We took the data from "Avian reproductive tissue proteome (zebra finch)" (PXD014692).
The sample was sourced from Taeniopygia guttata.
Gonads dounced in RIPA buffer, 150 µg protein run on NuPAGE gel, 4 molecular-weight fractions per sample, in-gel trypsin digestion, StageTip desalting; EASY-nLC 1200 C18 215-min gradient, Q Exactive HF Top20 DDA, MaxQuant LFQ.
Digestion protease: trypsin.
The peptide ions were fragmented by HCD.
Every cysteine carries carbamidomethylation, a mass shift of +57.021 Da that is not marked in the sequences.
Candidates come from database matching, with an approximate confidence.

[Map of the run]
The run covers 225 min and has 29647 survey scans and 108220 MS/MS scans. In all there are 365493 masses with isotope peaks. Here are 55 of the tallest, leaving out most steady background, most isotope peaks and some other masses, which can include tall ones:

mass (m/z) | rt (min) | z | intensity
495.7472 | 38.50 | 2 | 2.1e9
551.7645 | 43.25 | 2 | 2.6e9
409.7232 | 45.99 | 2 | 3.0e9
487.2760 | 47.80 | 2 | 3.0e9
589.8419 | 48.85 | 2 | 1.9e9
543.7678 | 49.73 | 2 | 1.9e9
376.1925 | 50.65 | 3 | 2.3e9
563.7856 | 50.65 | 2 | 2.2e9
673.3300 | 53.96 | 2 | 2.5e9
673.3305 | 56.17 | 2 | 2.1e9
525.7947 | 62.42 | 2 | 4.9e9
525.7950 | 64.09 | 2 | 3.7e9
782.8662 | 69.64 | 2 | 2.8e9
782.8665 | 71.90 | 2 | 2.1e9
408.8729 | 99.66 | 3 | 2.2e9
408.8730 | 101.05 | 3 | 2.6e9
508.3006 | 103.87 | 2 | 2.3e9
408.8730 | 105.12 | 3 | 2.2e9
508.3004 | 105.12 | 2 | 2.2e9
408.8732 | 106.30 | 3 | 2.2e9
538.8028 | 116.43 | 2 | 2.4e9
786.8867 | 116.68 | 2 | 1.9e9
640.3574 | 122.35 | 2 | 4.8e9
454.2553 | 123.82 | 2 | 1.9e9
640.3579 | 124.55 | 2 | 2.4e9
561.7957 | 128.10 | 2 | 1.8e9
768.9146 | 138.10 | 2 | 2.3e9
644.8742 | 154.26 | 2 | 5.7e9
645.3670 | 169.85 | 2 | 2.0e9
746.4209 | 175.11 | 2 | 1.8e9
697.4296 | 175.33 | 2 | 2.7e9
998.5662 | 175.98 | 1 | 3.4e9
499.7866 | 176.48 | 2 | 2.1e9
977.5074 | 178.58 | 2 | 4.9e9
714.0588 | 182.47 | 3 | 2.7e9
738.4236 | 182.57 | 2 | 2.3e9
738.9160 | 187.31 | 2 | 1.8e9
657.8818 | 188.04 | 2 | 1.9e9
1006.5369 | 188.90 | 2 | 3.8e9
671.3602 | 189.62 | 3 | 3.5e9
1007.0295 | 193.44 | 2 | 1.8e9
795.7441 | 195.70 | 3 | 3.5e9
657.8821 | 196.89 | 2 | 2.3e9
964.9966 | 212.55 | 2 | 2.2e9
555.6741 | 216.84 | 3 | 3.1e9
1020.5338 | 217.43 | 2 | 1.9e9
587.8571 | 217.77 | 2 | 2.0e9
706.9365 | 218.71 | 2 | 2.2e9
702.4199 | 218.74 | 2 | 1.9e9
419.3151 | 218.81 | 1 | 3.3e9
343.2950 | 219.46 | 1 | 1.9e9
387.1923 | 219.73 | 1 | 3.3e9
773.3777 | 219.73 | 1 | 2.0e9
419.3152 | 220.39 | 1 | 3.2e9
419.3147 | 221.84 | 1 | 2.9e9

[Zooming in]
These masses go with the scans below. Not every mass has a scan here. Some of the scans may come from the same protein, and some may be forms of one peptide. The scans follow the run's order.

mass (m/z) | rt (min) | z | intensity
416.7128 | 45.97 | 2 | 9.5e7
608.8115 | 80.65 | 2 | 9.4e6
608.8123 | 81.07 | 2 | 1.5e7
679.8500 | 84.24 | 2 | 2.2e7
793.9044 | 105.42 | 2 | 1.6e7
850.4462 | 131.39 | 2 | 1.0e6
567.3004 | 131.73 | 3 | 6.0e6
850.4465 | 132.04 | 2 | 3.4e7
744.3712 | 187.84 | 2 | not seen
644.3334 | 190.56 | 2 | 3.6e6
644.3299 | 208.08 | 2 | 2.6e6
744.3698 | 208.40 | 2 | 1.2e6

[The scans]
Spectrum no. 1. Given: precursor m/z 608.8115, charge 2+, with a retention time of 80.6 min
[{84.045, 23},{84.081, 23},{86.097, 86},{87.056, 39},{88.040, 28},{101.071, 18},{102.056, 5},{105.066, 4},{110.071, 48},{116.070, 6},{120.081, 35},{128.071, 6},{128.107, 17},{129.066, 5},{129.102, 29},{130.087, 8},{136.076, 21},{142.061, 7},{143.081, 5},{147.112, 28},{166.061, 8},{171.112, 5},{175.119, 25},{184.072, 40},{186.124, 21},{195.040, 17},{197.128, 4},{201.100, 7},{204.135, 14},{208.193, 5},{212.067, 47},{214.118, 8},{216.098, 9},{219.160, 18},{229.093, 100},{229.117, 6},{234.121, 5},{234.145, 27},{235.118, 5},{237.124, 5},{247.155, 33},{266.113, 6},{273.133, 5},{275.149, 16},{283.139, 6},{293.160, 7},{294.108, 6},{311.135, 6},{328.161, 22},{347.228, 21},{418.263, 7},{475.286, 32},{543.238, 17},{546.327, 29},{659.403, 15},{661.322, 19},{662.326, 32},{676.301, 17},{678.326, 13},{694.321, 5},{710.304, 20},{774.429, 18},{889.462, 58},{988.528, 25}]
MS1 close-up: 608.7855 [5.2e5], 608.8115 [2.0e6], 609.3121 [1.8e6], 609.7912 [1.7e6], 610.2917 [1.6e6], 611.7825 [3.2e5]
Peptide: NNVDDLAGALSK (confidence 0.99)
From: Hemoglobin alpha, subunit A (HBAA, B5G3P7) (or a close relative)
Labelled peaks:
[{84.045, 23} (?),{84.081, 23} (K-NH3 immonium),{86.097, 86} (L/I immonium),{87.056, 39} (a1),{88.040, 28} (D immonium),{101.071, 18} (int. AG-CO),{102.056, 5} (?),{105.066, 4} (?),{110.071, 48} (?),{116.070, 6} (?),{120.081, 35} (?),{128.071, 6} (?),{128.107, 17} (?),{129.066, 5} (int. AG),{129.102, 29} (y1-H2O),{130.087, 8} (y1-NH3),{136.076, 21} (?),{142.061, 7} (?),{143.081, 5} (?),{147.112, 28} (y1),{166.061, 8} (?),{171.112, 5} (?),{175.119, 25} (?),{184.072, 40} (?),{186.124, 21} (int. NV-CO),{195.040, 17} (?),{197.128, 4} (?),{201.100, 7} (a2),{204.135, 14} (?),{208.193, 5} (?),{212.067, 47} (b2-NH3),{214.118, 8} (int. NV),{216.098, 9} (?),{219.160, 18} (?),{229.093, 100} (b2),{229.117, 6} (int. DL),{234.121, 5} (?),{234.145, 27} (y2),{235.118, 5} (?),{237.124, 5} (?),{247.155, 33} (?),{266.113, 6} (?),{273.133, 5} (?),{275.149, 16} (?),{283.139, 6} (?),{293.160, 7} (?),{294.108, 6} (?),{311.135, 6} (b3-NH3),{328.161, 22} (b3),{347.228, 21} (y3),{418.263, 7} (y4),{475.286, 32} (y5),{543.238, 17} (?),{546.327, 29} (y6),{659.403, 15} (y7),{661.322, 19} (?),{662.326, 32} (?),{676.301, 17} (?),{678.326, 13} (?),{694.321, 5} (?),{710.304, 20} (?),{774.429, 18} (y8),{889.462, 58} (y9),{988.528, 25} (y10)]

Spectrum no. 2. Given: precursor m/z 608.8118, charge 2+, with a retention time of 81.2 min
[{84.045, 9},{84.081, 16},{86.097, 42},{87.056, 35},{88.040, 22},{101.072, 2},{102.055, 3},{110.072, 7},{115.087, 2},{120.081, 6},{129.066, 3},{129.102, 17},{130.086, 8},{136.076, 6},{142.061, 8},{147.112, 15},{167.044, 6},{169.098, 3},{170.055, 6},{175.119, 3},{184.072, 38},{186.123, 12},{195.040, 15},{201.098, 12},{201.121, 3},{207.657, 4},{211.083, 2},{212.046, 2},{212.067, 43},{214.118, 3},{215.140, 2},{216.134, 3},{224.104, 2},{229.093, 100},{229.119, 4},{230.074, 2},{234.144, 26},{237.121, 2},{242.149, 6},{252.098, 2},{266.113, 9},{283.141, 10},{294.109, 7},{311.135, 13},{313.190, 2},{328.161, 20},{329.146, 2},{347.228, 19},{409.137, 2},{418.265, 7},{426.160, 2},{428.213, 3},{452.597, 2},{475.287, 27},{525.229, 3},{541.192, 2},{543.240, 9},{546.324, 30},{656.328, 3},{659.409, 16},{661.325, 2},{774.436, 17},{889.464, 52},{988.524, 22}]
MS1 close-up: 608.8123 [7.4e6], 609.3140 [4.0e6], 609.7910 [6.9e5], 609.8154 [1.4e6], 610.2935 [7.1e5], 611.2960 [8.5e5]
The same precursor as scan 1. The peaks in common include that scan's y3, y4, y5, y6, y7, y8, y9 and y10.
Peptide: NNVDDLAGALSK (confidence 0.99)
From: Hemoglobin alpha, subunit A (HBAA, B5G3P7) (or a close relative)
Labelled peaks:
[{84.045, 9} (?),{84.081, 16} (K-NH3 immonium),{86.097, 42} (L/I immonium),{87.056, 35} (a1),{88.040, 22} (D immonium),{101.072, 2} (int. AG-CO),{102.055, 3} (?),{110.072, 7} (?),{115.087, 2} (?),{120.081, 6} (?),{129.066, 3} (int. AG),{129.102, 17} (y1-H2O),{130.086, 8} (y1-NH3),{136.076, 6} (?),{142.061, 8} (?),{147.112, 15} (y1),{167.044, 6} (?),{169.098, 3} (?),{170.055, 6} (?),{175.119, 3} (?),{184.072, 38} (?),{186.123, 12} (int. NV-CO),{195.040, 15} (?),{201.098, 12} (a2),{201.121, 3} (int. LS),{207.657, 4} (?),{211.083, 2} (b2-H2O),{212.046, 2} (?),{212.067, 43} (b2-NH3),{214.118, 3} (int. NV),{215.140, 2} (?),{216.134, 3} (y2-H2O),{224.104, 2} (?),{229.093, 100} (b2),{229.119, 4} (int. DL),{230.074, 2} (?),{234.144, 26} (y2),{237.121, 2} (?),{242.149, 6} (int. LAG),{252.098, 2} (?),{266.113, 9} (?),{283.141, 10} (?),{294.109, 7} (?),{311.135, 13} (b3-NH3),{313.190, 2} (?),{328.161, 20} (b3),{329.146, 2} (int. NVD),{347.228, 19} (y3),{409.137, 2} (?),{418.265, 7} (y4),{426.160, 2} (b4-NH3),{428.213, 3} (?),{452.597, 2} (?),{475.287, 27} (y5),{525.229, 3} (?),{541.192, 2} (b5-NH3),{543.240, 9} (?),{546.324, 30} (y6),{656.328, 3} (?),{659.409, 16} (y7),{661.325, 2} (?),{774.436, 17} (y8),{889.464, 52} (y9),{988.524, 22} (y10)]

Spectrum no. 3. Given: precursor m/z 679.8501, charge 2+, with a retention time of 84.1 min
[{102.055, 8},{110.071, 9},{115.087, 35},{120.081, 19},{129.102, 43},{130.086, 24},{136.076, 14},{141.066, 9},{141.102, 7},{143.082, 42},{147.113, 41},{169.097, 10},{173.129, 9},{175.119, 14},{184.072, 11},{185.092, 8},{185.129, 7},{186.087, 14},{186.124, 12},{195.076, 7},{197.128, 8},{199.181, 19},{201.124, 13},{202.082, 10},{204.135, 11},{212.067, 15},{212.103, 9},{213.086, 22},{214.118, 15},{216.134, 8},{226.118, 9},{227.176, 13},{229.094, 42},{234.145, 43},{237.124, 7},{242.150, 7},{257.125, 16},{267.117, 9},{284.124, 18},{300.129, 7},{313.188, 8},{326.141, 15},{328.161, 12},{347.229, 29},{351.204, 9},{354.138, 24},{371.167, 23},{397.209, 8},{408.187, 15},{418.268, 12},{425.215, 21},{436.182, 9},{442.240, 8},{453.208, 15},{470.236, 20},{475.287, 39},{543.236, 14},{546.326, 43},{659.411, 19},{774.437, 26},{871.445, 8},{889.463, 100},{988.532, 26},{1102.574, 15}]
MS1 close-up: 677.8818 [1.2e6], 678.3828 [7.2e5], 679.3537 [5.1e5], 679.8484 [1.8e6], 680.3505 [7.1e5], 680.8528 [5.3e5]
Relative to scan 2, the neutral mass is about 142.08 Da heavier. Recurring here: that scan's y3, y4, y5, y6, y7, y8, y9 and y10. Moved by the same mass: that scan's b2 to 371.167 (b4 here), b3 to 470.236 (b5 here).
Peptide: AANNVDDLAGALSK (confidence 0.99)
From: Hemoglobin alpha, subunit A (HBAA, B5G3P7) (or a close relative)
Labelled peaks:
[{102.055, 8} (?),{110.071, 9} (?),{115.087, 35} (a2),{120.081, 19} (?),{129.102, 43} (y1-H2O),{130.086, 24} (y1-NH3),{136.076, 14} (?),{141.066, 9} (?),{141.102, 7} (?),{143.082, 42} (b2),{147.113, 41} (y1),{169.097, 10} (?),{173.129, 9} (int. LS-CO),{175.119, 14} (?),{184.072, 11} (?),{185.092, 8} (?),{185.129, 7} (int. LA),{186.087, 14} (int. AN),{186.124, 12} (int. NV-CO),{195.076, 7} (?),{197.128, 8} (?),{199.181, 19} (?),{201.124, 13} (int. LS),{202.082, 10} (?),{204.135, 11} (?),{212.067, 15} (?),{212.103, 9} (?),{213.086, 22} (?),{214.118, 15} (int. NV),{216.134, 8} (y2-H2O),{226.118, 9} (?),{227.176, 13} (?),{229.094, 42} (int. NN),{234.145, 43} (y2),{237.124, 7} (?),{242.150, 7} (int. LAG),{257.125, 16} (b3),{267.117, 9} (?),{284.124, 18} (?),{300.129, 7} (int. ANN),{313.188, 8} (int. LAGA),{326.141, 15} (?),{328.161, 12} (int. NNV),{347.229, 29} (y3),{351.204, 9} (?),{354.138, 24} (b4-NH3),{371.167, 23} (b4),{397.209, 8} (?),{408.187, 15} (?),{418.268, 12} (y4),{425.215, 21} (?),{436.182, 9} (?),{442.240, 8} (a5),{453.208, 15} (b5-NH3),{470.236, 20} (b5),{475.287, 39} (y5),{543.236, 14} (?),{546.326, 43} (y6),{659.411, 19} (y7),{774.437, 26} (y8),{871.445, 8} (y9-H2O),{889.463, 100} (y9),{988.532, 26} (y10),{1102.574, 15} (y11)]

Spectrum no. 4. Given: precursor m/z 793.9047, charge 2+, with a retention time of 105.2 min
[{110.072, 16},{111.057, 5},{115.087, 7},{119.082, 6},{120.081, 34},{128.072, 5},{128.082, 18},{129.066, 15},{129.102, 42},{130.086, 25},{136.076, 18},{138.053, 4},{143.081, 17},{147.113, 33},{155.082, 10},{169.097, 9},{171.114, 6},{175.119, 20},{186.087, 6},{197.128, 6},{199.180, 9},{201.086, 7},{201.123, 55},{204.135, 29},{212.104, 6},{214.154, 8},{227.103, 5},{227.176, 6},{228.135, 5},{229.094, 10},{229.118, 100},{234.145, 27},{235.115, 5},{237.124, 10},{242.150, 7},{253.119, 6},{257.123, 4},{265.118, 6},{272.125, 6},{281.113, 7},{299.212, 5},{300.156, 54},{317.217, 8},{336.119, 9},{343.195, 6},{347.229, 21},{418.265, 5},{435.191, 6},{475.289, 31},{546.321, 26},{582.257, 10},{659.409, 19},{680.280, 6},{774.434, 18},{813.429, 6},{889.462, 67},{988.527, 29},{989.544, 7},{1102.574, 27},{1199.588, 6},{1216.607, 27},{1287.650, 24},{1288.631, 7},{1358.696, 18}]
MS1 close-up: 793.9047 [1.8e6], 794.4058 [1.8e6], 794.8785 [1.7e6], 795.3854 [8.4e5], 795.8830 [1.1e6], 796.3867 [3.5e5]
Relative to scan 3, the neutral mass is about 228.11 Da heavier. The peaks in common include scan 3's y4, y5, y6, y7, y8, y9, y10 and y11.
Peptide: VEAANNVDDLAGALSK (confidence 0.99)
From: Hemoglobin alpha, subunit A (HBAA, B5G3P7) (or a close relative)
Labelled peaks:
[{110.072, 16} (?),{111.057, 5} (?),{115.087, 7} (int. AA-CO),{119.082, 6} (?),{120.081, 34} (?),{128.072, 5} (?),{128.082, 18} (?),{129.066, 15} (int. AG),{129.102, 42} (y1-H2O),{130.086, 25} (y1-NH3),{136.076, 18} (?),{138.053, 4} (?),{143.081, 17} (int. AA),{147.113, 33} (y1),{155.082, 10} (?),{169.097, 9} (?),{171.114, 6} (?),{175.119, 20} (?),{186.087, 6} (int. AN),{197.128, 6} (?),{199.180, 9} (?),{201.086, 7} (int. EA),{201.123, 55} (a2),{204.135, 29} (?),{212.104, 6} (?),{214.154, 8} (?),{227.103, 5} (?),{227.176, 6} (?),{228.135, 5} (?),{229.094, 10} (int. NN),{229.118, 100} (b2),{234.145, 27} (y2),{235.115, 5} (?),{237.124, 10} (?),{242.150, 7} (int. LAG),{253.119, 6} (?),{257.123, 4} (int. AAN),{265.118, 6} (?),{272.125, 6} (int. EAA),{281.113, 7} (?),{299.212, 5} (?),{300.156, 54} (b3),{317.217, 8} (?),{336.119, 9} (?),{343.195, 6} (?),{347.229, 21} (y3),{418.265, 5} (y4),{435.191, 6} (?),{475.289, 31} (y5),{546.321, 26} (y6),{582.257, 10} (b6-NH3),{659.409, 19} (y7),{680.280, 6} (?),{774.434, 18} (y8),{813.429, 6} (?),{889.462, 67} (y9),{988.527, 29} (y10),{989.544, 7} (?),{1102.574, 27} (y11),{1199.588, 6} (y12-NH3),{1216.607, 27} (y12),{1287.650, 24} (y13),{1288.631, 7} (?),{1358.696, 18} (y14)]

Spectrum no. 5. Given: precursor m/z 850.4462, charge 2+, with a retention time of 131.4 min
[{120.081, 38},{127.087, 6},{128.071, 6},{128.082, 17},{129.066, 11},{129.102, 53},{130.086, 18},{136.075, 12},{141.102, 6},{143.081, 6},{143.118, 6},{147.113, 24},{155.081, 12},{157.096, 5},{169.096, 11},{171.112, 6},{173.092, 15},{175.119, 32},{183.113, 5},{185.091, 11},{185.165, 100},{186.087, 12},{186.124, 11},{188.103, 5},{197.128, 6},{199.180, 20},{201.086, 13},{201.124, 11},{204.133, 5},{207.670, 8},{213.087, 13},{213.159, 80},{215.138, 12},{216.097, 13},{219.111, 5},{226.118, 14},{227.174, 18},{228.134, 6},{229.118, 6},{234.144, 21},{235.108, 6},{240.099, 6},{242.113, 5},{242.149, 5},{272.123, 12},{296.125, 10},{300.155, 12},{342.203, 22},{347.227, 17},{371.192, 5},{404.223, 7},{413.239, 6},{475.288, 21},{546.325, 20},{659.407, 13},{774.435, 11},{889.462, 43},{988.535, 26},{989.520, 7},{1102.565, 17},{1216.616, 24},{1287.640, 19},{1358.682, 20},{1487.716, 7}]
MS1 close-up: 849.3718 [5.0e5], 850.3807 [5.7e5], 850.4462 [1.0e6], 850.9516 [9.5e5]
Compared with scan 4, the neutral mass is about 113.08 Da heavier. Recurring here: scan 4's y7, y8, y9, y10, y11, y12, y13 and y14. Shifted by that mass: that scan's b2 to 342.203 (b3 here), b3 to 413.239 (b4 here).
Peptide: LVEAANNVDDLAGALSK (confidence 0.99)
From: Hemoglobin alpha, subunit A (HBAA, B5G3P7) (or a close relative)
Labelled peaks:
[{120.081, 38} (?),{127.087, 6} (?),{128.071, 6} (?),{128.082, 17} (?),{129.066, 11} (int. AG),{129.102, 53} (y1-H2O),{130.086, 18} (y1-NH3),{136.075, 12} (?),{141.102, 6} (?),{143.081, 6} (int. AA),{143.118, 6} (?),{147.113, 24} (y1),{155.081, 12} (?),{157.096, 5} (?),{169.096, 11} (?),{171.112, 6} (?),{173.092, 15} (int. EA-CO),{175.119, 32} (?),{183.113, 5} (int. LS-H2O),{185.091, 11} (?),{185.165, 100} (a2),{186.087, 12} (int. AN),{186.124, 11} (?),{188.103, 5} (?),{197.128, 6} (?),{199.180, 20} (?),{201.086, 13} (int. EA),{201.124, 11} (int. LS),{204.133, 5} (?),{207.670, 8} (?),{213.087, 13} (?),{213.159, 80} (b2),{215.138, 12} (?),{216.097, 13} (?),{219.111, 5} (?),{226.118, 14} (?),{227.174, 18} (?),{228.134, 6} (?),{229.118, 6} (int. VE),{234.144, 21} (y2),{235.108, 6} (?),{240.099, 6} (?),{242.113, 5} (?),{242.149, 5} (int. LAG),{272.123, 12} (int. EAA),{296.125, 10} (?),{300.155, 12} (int. VEA),{342.203, 22} (b3),{347.227, 17} (y3),{371.192, 5} (int. VEAA),{404.223, 7} (?),{413.239, 6} (b4),{475.288, 21} (y5),{546.325, 20} (y6),{659.407, 13} (y7),{774.435, 11} (y8),{889.462, 43} (y9),{988.535, 26} (y10),{989.520, 7} (?),{1102.565, 17} (y11),{1216.616, 24} (y12),{1287.640, 19} (y13),{1358.682, 20} (y14),{1487.716, 7} (y15)]

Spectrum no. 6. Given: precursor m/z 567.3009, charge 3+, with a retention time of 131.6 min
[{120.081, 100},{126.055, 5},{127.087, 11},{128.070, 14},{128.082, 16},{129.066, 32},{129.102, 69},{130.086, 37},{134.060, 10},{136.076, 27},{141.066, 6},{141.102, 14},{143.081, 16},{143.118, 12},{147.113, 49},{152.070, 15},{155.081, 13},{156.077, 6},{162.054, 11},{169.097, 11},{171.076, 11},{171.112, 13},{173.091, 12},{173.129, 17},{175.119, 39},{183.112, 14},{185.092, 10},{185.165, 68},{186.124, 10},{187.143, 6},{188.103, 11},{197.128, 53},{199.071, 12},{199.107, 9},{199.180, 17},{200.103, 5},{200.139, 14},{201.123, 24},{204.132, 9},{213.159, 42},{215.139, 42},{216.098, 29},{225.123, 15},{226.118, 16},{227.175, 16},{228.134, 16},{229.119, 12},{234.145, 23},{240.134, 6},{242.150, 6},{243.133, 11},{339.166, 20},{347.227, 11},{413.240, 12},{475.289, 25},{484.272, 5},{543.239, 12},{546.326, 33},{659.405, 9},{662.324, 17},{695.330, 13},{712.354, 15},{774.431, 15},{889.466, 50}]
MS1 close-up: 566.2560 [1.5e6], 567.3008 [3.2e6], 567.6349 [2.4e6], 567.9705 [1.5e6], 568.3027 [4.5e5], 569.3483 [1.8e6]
Same neutral mass as scan 5, in a different charge state and at about the same time. Shared peaks include scan 5's y1, y2, y3, y5, y6, y7, y8 and y9.
Peptide: LVEAANNVDDLAGALSK (confidence 0.99)
From: Hemoglobin alpha, subunit A (HBAA, B5G3P7) (or a close relative)
Labelled peaks:
[{120.081, 100} (?),{126.055, 5} (?),{127.087, 11} (?),{128.070, 14} (?),{128.082, 16} (?),{129.066, 32} (?),{129.102, 69} (y1-H2O),{130.086, 37} (y1-NH3),{134.060, 10} (?),{136.076, 27} (?),{141.066, 6} (?),{141.102, 14} (?),{143.081, 16} (?),{143.118, 12} (?),{147.113, 49} (y1),{152.070, 15} (?),{155.081, 13} (?),{156.077, 6} (?),{162.054, 11} (?),{169.097, 11} (?),{171.076, 11} (?),{171.112, 13} (?),{173.091, 12} (?),{173.129, 17} (?),{175.119, 39} (?),{183.112, 14} (?),{185.092, 10} (?),{185.165, 68} (a2),{186.124, 10} (?),{187.143, 6} (?),{188.103, 11} (?),{197.128, 53} (?),{199.071, 12} (?),{199.107, 9} (?),{199.180, 17} (?),{200.103, 5} (int. AGA),{200.139, 14} (?),{201.123, 24} (y4-NH3(2+)),{204.132, 9} (?),{213.159, 42} (b2),{215.139, 42} (?),{216.098, 29} (?),{225.123, 15} (?),{226.118, 16} (?),{227.175, 16} (?),{228.134, 16} (?),{229.119, 12} (?),{234.145, 23} (y2),{240.134, 6} (?),{242.150, 6} (int. LAG),{243.133, 11} (?),{339.166, 20} (?),{347.227, 11} (y3),{413.240, 12} (b4),{475.289, 25} (y5),{484.272, 5} (b5),{543.239, 12} (?),{546.326, 33} (y6),{659.405, 9} (y7),{662.324, 17} (?),{695.330, 13} (b7-NH3),{712.354, 15} (b7),{774.431, 15} (y8),{889.466, 50} (y9)]

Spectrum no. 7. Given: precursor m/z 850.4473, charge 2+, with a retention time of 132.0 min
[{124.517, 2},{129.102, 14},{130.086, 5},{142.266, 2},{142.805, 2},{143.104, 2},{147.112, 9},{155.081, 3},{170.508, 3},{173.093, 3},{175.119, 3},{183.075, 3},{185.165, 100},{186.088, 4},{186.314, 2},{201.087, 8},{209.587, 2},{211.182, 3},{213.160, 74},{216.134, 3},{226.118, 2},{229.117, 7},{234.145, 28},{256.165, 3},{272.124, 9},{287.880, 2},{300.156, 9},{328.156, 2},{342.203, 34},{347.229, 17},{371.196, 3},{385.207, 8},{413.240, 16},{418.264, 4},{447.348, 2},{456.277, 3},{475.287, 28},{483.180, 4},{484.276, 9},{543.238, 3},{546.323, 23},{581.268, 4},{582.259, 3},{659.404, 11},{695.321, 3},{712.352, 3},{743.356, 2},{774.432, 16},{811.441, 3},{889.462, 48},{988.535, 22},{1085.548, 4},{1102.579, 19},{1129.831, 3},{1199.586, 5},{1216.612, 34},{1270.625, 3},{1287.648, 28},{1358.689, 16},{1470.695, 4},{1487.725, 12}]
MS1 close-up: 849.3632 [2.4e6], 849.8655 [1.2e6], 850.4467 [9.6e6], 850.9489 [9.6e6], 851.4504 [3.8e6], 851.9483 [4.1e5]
The same neutral mass as scan 6, at another charge and at about the same time. Recurring here: scan 6's y1, y2, y3, y5, y6, y7, y8 and y9.
Peptide: LVEAANNVDDLAGALSK (confidence 0.99)
From: Hemoglobin alpha, subunit A (HBAA, B5G3P7) (or a close relative)
Labelled peaks:
[{124.517, 2} (?),{129.102, 14} (y1-H2O),{130.086, 5} (y1-NH3),{142.266, 2} (?),{142.805, 2} (?),{143.104, 2} (?),{147.112, 9} (y1),{155.081, 3} (?),{170.508, 3} (?),{173.093, 3} (int. EA-CO),{175.119, 3} (?),{183.075, 3} (int. EA-H2O),{185.165, 100} (a2),{186.088, 4} (int. AN),{186.314, 2} (?),{201.087, 8} (int. EA),{209.587, 2} (?),{211.182, 3} (?),{213.160, 74} (b2),{216.134, 3} (y2-H2O),{226.118, 2} (?),{229.117, 7} (int. VE),{234.145, 28} (y2),{256.165, 3} (?),{272.124, 9} (int. EAA),{287.880, 2} (?),{300.156, 9} (int. VEA),{328.156, 2} (?),{342.203, 34} (b3),{347.229, 17} (y3),{371.196, 3} (?),{385.207, 8} (?),{413.240, 16} (b4),{418.264, 4} (y4),{447.348, 2} (?),{456.277, 3} (?),{475.287, 28} (y5),{483.180, 4} (?),{484.276, 9} (b5),{543.238, 3} (?),{546.323, 23} (y6),{581.268, 4} (?),{582.259, 3} (?),{659.404, 11} (y7),{695.321, 3} (?),{712.352, 3} (b7),{743.356, 2} (?),{774.432, 16} (y8),{811.441, 3} (b8),{889.462, 48} (y9),{988.535, 22} (y10),{1085.548, 4} (y11-NH3),{1102.579, 19} (y11),{1129.831, 3} (?),{1199.586, 5} (y12-NH3),{1216.612, 34} (y12),{1270.625, 3} (y13-NH3),{1287.648, 28} (y13),{1358.689, 16} (y14),{1470.695, 4} (y15-NH3),{1487.725, 12} (y15)]

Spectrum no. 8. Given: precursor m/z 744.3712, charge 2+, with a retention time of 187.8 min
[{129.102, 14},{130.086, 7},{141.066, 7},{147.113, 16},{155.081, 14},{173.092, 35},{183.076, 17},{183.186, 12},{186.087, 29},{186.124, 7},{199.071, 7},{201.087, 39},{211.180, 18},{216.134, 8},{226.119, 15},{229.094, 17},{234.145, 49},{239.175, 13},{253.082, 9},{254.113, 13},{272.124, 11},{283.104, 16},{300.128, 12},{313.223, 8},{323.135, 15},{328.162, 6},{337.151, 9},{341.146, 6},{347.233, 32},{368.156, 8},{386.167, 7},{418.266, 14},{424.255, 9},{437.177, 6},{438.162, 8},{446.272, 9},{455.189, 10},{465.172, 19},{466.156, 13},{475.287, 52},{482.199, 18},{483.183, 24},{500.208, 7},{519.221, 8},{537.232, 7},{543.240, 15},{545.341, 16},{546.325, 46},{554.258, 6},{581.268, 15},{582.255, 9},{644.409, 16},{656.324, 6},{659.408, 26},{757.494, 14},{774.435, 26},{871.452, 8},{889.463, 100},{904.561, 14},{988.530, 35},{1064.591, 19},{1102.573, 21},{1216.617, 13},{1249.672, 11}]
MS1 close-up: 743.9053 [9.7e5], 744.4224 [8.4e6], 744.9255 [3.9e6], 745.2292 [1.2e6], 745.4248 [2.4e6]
Relative to scan 4, this peptide measures about 99.07 Da lighter. Recurring here: that scan's y5, y6, y7, y8, y9, y10, y11 and y12. Shifted by that mass: that scan's b3 to 201.087 (b2 here).
Peptide: EAANNVDDLAGALSK (confidence 0.99)
From: Hemoglobin alpha, subunit A (HBAA, B5G3P7) (or a close relative)
Labelled peaks:
[{129.102, 14} (y1-H2O),{130.086, 7} (y1-NH3),{141.066, 7} (?),{147.113, 16} (y1),{155.081, 14} (?),{173.092, 35} (a2),{183.076, 17} (b2-H2O),{183.186, 12} (?),{186.087, 29} (int. AN),{186.124, 7} (?),{199.071, 7} (?),{201.087, 39} (b2),{211.180, 18} (?),{216.134, 8} (y2-H2O),{226.119, 15} (?),{229.094, 17} (int. NN),{234.145, 49} (y2),{239.175, 13} (?),{253.082, 9} (?),{254.113, 13} (b3-H2O),{272.124, 11} (b3),{283.104, 16} (?),{300.128, 12} (int. ANN),{313.223, 8} (?),{323.135, 15} (?),{328.162, 6} (int. NNV),{337.151, 9} (?),{341.146, 6} (?),{347.233, 32} (y3),{368.156, 8} (b4-H2O),{386.167, 7} (b4),{418.266, 14} (y4),{424.255, 9} (?),{437.177, 6} (?),{438.162, 8} (?),{446.272, 9} (?),{455.189, 10} (?),{465.172, 19} (?),{466.156, 13} (?),{475.287, 52} (y5),{482.199, 18} (b5-H2O),{483.183, 24} (b5-NH3),{500.208, 7} (b5),{519.221, 8} (?),{537.232, 7} (?),{543.240, 15} (?),{545.341, 16} (?),{546.325, 46} (y6),{554.258, 6} (?),{581.268, 15} (b6-H2O),{582.255, 9} (b6-NH3),{644.409, 16} (?),{656.324, 6} (?),{659.408, 26} (y7),{757.494, 14} (?),{774.435, 26} (y8),{871.452, 8} (y9-H2O),{889.463, 100} (y9),{904.561, 14} (?),{988.530, 35} (y10),{1064.591, 19} (?),{1102.573, 21} (y11),{1216.617, 13} (y12),{1249.672, 11} (?)]

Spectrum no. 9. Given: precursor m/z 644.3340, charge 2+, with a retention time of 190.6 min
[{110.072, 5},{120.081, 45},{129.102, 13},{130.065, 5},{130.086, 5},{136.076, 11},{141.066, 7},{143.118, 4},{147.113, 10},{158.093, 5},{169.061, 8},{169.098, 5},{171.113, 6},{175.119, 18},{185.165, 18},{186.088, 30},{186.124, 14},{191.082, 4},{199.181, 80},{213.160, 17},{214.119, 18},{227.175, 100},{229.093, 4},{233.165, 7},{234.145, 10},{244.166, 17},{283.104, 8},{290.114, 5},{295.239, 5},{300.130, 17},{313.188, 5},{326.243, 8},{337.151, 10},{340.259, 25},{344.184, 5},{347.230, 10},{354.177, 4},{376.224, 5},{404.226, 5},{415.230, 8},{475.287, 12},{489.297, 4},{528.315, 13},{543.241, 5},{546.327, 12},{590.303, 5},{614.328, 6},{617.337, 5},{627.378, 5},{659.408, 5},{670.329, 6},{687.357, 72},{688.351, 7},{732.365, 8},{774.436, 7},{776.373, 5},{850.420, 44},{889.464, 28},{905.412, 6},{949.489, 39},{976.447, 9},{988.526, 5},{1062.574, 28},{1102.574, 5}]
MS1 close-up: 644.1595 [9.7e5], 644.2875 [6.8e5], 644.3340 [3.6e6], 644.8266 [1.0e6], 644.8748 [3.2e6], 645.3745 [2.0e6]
Relative to scan 3, this peptide measures about 71.03 Da lighter. The peaks in common include that scan's y3, y5, y6, y7, y8, y9, y10 and y11. Shifted by that mass: scan 3's b3 to 186.088 (b2 here), b4 to 300.130 (b3 here).
Peptide: ANNVDDLAGALSK (confidence 0.99)
From: Hemoglobin alpha, subunit A (HBAA, B5G3P7) (or a close relative)
Labelled peaks:
[{110.072, 5} (?),{120.081, 45} (?),{129.102, 13} (y1-H2O),{130.065, 5} (?),{130.086, 5} (y1-NH3),{136.076, 11} (?),{141.066, 7} (?),{143.118, 4} (?),{147.113, 10} (y1),{158.093, 5} (a2),{169.061, 8} (b2-NH3),{169.098, 5} (?),{171.113, 6} (?),{175.119, 18} (?),{185.165, 18} (?),{186.088, 30} (b2),{186.124, 14} (?),{191.082, 4} (?),{199.181, 80} (?),{213.160, 17} (?),{214.119, 18} (?),{227.175, 100} (?),{229.093, 4} (?),{233.165, 7} (?),{234.145, 10} (y2),{244.166, 17} (?),{283.104, 8} (b3-NH3),{290.114, 5} (?),{295.239, 5} (?),{300.130, 17} (b3),{313.188, 5} (int. LAGA),{326.243, 8} (?),{337.151, 10} (?),{340.259, 25} (?),{344.184, 5} (?),{347.230, 10} (y3),{354.177, 4} (?),{376.224, 5} (?),{404.226, 5} (?),{415.230, 8} (?),{475.287, 12} (y5),{489.297, 4} (?),{528.315, 13} (y6-H2O),{543.241, 5} (?),{546.327, 12} (y6),{590.303, 5} (?),{614.328, 6} (?),{617.337, 5} (?),{627.378, 5} (?),{659.408, 5} (y7),{670.329, 6} (?),{687.357, 72} (?),{688.351, 7} (?),{732.365, 8} (?),{774.436, 7} (y8),{776.373, 5} (?),{850.420, 44} (?),{889.464, 28} (y9),{905.412, 6} (?),{949.489, 39} (?),{976.447, 9} (?),{988.526, 5} (y10),{1062.574, 28} (?),{1102.574, 5} (y11)]

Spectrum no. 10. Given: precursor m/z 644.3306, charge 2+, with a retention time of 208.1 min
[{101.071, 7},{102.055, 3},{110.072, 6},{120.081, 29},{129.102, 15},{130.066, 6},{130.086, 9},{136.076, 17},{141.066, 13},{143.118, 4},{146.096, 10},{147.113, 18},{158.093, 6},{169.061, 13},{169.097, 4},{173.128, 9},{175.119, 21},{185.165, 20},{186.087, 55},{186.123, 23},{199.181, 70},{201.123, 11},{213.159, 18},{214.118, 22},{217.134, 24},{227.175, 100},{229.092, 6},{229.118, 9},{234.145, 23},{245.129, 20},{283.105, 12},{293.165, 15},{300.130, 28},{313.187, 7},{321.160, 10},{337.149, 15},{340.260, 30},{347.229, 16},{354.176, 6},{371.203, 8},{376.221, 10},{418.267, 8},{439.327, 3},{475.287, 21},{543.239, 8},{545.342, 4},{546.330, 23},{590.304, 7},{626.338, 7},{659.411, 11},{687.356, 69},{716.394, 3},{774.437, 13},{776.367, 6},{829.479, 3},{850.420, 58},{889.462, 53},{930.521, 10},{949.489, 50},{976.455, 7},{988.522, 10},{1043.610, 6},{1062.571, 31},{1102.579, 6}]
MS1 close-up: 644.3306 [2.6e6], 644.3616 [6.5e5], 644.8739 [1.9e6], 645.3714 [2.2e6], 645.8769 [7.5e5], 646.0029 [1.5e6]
The same precursor as scan 9, but 18 min later. The peaks in common include that scan's y3, y5, y6, y7, y8, y9, y10 and y11.
Peptide: ANNVDDLAGALSK (confidence 0.99)
From: Hemoglobin alpha, subunit A (HBAA, B5G3P7) (or a close relative)
Labelled peaks:
[{101.071, 7} (?),{102.055, 3} (?),{110.072, 6} (?),{120.081, 29} (?),{129.102, 15} (y1-H2O),{130.066, 6} (?),{130.086, 9} (y1-NH3),{136.076, 17} (?),{141.066, 13} (?),{143.118, 4} (?),{146.096, 10} (?),{147.113, 18} (y1),{158.093, 6} (a2),{169.061, 13} (b2-NH3),{169.097, 4} (?),{173.128, 9} (?),{175.119, 21} (?),{185.165, 20} (?),{186.087, 55} (b2),{186.123, 23} (?),{199.181, 70} (?),{201.123, 11} (?),{213.159, 18} (?),{214.118, 22} (?),{217.134, 24} (?),{227.175, 100} (?),{229.092, 6} (?),{229.118, 9} (?),{234.145, 23} (y2),{245.129, 20} (?),{283.105, 12} (b3-NH3),{293.165, 15} (?),{300.130, 28} (b3),{313.187, 7} (int. LAGA),{321.160, 10} (?),{337.149, 15} (?),{340.260, 30} (?),{347.229, 16} (y3),{354.176, 6} (?),{371.203, 8} (?),{376.221, 10} (?),{418.267, 8} (y4),{439.327, 3} (?),{475.287, 21} (y5),{543.239, 8} (?),{545.342, 4} (?),{546.330, 23} (y6),{590.304, 7} (?),{626.338, 7} (?),{659.411, 11} (y7),{687.356, 69} (?),{716.394, 3} (?),{774.437, 13} (y8),{776.367, 6} (?),{829.479, 3} (?),{850.420, 58} (?),{889.462, 53} (y9),{930.521, 10} (?),{949.489, 50} (?),{976.455, 7} (?),{988.522, 10} (y10),{1043.610, 6} (?),{1062.571, 31} (?),{1102.579, 6} (y11)]

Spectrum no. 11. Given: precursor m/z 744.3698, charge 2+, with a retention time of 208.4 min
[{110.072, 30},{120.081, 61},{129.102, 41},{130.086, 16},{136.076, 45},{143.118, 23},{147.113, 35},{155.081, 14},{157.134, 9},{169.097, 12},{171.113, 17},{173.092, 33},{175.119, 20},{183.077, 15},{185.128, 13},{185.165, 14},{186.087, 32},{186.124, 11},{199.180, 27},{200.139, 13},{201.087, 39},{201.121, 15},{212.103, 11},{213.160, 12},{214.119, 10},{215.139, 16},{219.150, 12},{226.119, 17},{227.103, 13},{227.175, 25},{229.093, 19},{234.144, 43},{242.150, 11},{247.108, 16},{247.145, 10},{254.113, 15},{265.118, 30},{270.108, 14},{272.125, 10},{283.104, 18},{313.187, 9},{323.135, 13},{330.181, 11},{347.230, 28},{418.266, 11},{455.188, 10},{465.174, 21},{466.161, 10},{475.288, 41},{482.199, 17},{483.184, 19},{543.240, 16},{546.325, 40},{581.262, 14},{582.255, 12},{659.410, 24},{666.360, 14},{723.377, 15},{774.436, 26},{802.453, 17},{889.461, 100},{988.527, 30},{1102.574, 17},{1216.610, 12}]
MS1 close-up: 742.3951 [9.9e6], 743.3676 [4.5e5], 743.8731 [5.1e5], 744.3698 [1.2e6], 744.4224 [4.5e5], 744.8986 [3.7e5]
Same precursor as scan 8, but 21 min later. Shared peaks include scan 8's y5, y6, y7, y8, y9, y10, y11 and y12.
Peptide: EAANNVDDLAGALSK (confidence 0.99)
From: Hemoglobin alpha, subunit A (HBAA, B5G3P7) (or a close relative)
Labelled peaks:
[{110.072, 30} (?),{120.081, 61} (?),{129.102, 41} (y1-H2O),{130.086, 16} (y1-NH3),{136.076, 45} (?),{143.118, 23} (?),{147.113, 35} (y1),{155.081, 14} (?),{157.134, 9} (int. LA-CO),{169.097, 12} (?),{171.113, 17} (?),{173.092, 33} (a2),{175.119, 20} (?),{183.077, 15} (b2-H2O),{185.128, 13} (int. LA),{185.165, 14} (?),{186.087, 32} (int. AN),{186.124, 11} (int. NV-CO),{199.180, 27} (?),{200.139, 13} (?),{201.087, 39} (b2),{201.121, 15} (?),{212.103, 11} (?),{213.160, 12} (?),{214.119, 10} (int. NV),{215.139, 16} (?),{219.150, 12} (?),{226.119, 17} (?),{227.103, 13} (?),{227.175, 25} (?),{229.093, 19} (int. NN),{234.144, 43} (y2),{242.150, 11} (int. LAG),{247.108, 16} (?),{247.145, 10} (?),{254.113, 15} (b3-H2O),{265.118, 30} (?),{270.108, 14} (?),{272.125, 10} (b3),{283.104, 18} (?),{313.187, 9} (int. LAGA),{323.135, 13} (?),{330.181, 11} (?),{347.230, 28} (y3),{418.266, 11} (y4),{455.188, 10} (?),{465.174, 21} (?),{466.161, 10} (?),{475.288, 41} (y5),{482.199, 17} (b5-H2O),{483.184, 19} (b5-NH3),{543.240, 16} (?),{546.325, 40} (y6),{581.262, 14} (b6-H2O),{582.255, 12} (b6-NH3),{659.410, 24} (y7),{666.360, 14} (?),{723.377, 15} (?),{774.436, 26} (y8),{802.453, 17} (?),{889.461, 100} (y9),{988.527, 30} (y10),{1102.574, 17} (y11),{1216.610, 12} (y12)]

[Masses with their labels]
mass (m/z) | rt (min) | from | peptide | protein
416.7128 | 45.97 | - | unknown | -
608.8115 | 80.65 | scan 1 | NNVDDLAGALSK | HBAA (or a close relative)
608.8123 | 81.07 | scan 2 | NNVDDLAGALSK | HBAA (or a close relative)
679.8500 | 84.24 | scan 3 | AANNVDDLAGALSK | HBAA (or a close relative)
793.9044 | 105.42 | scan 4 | VEAANNVDDLAGALSK | HBAA (or a close relative)
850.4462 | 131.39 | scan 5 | LVEAANNVDDLAGALSK | HBAA (or a close relative)
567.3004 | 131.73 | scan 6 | LVEAANNVDDLAGALSK | HBAA (or a close relative)
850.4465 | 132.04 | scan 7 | LVEAANNVDDLAGALSK | HBAA (or a close relative)
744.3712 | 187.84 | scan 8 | EAANNVDDLAGALSK | HBAA (or a close relative)
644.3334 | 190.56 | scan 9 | ANNVDDLAGALSK | HBAA (or a close relative)
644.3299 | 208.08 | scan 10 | ANNVDDLAGALSK | HBAA (or a close relative)
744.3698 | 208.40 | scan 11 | EAANNVDDLAGALSK | HBAA (or a close relative)

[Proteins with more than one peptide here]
- Scans 1, 2, 3, 4, 5, 6, 7, 8, 9, 10 and 11: 6 peptides of Hemoglobin alpha, subunit A (HBAA, B5G3P7). These scans cover residues 67-83 of its 142 residues.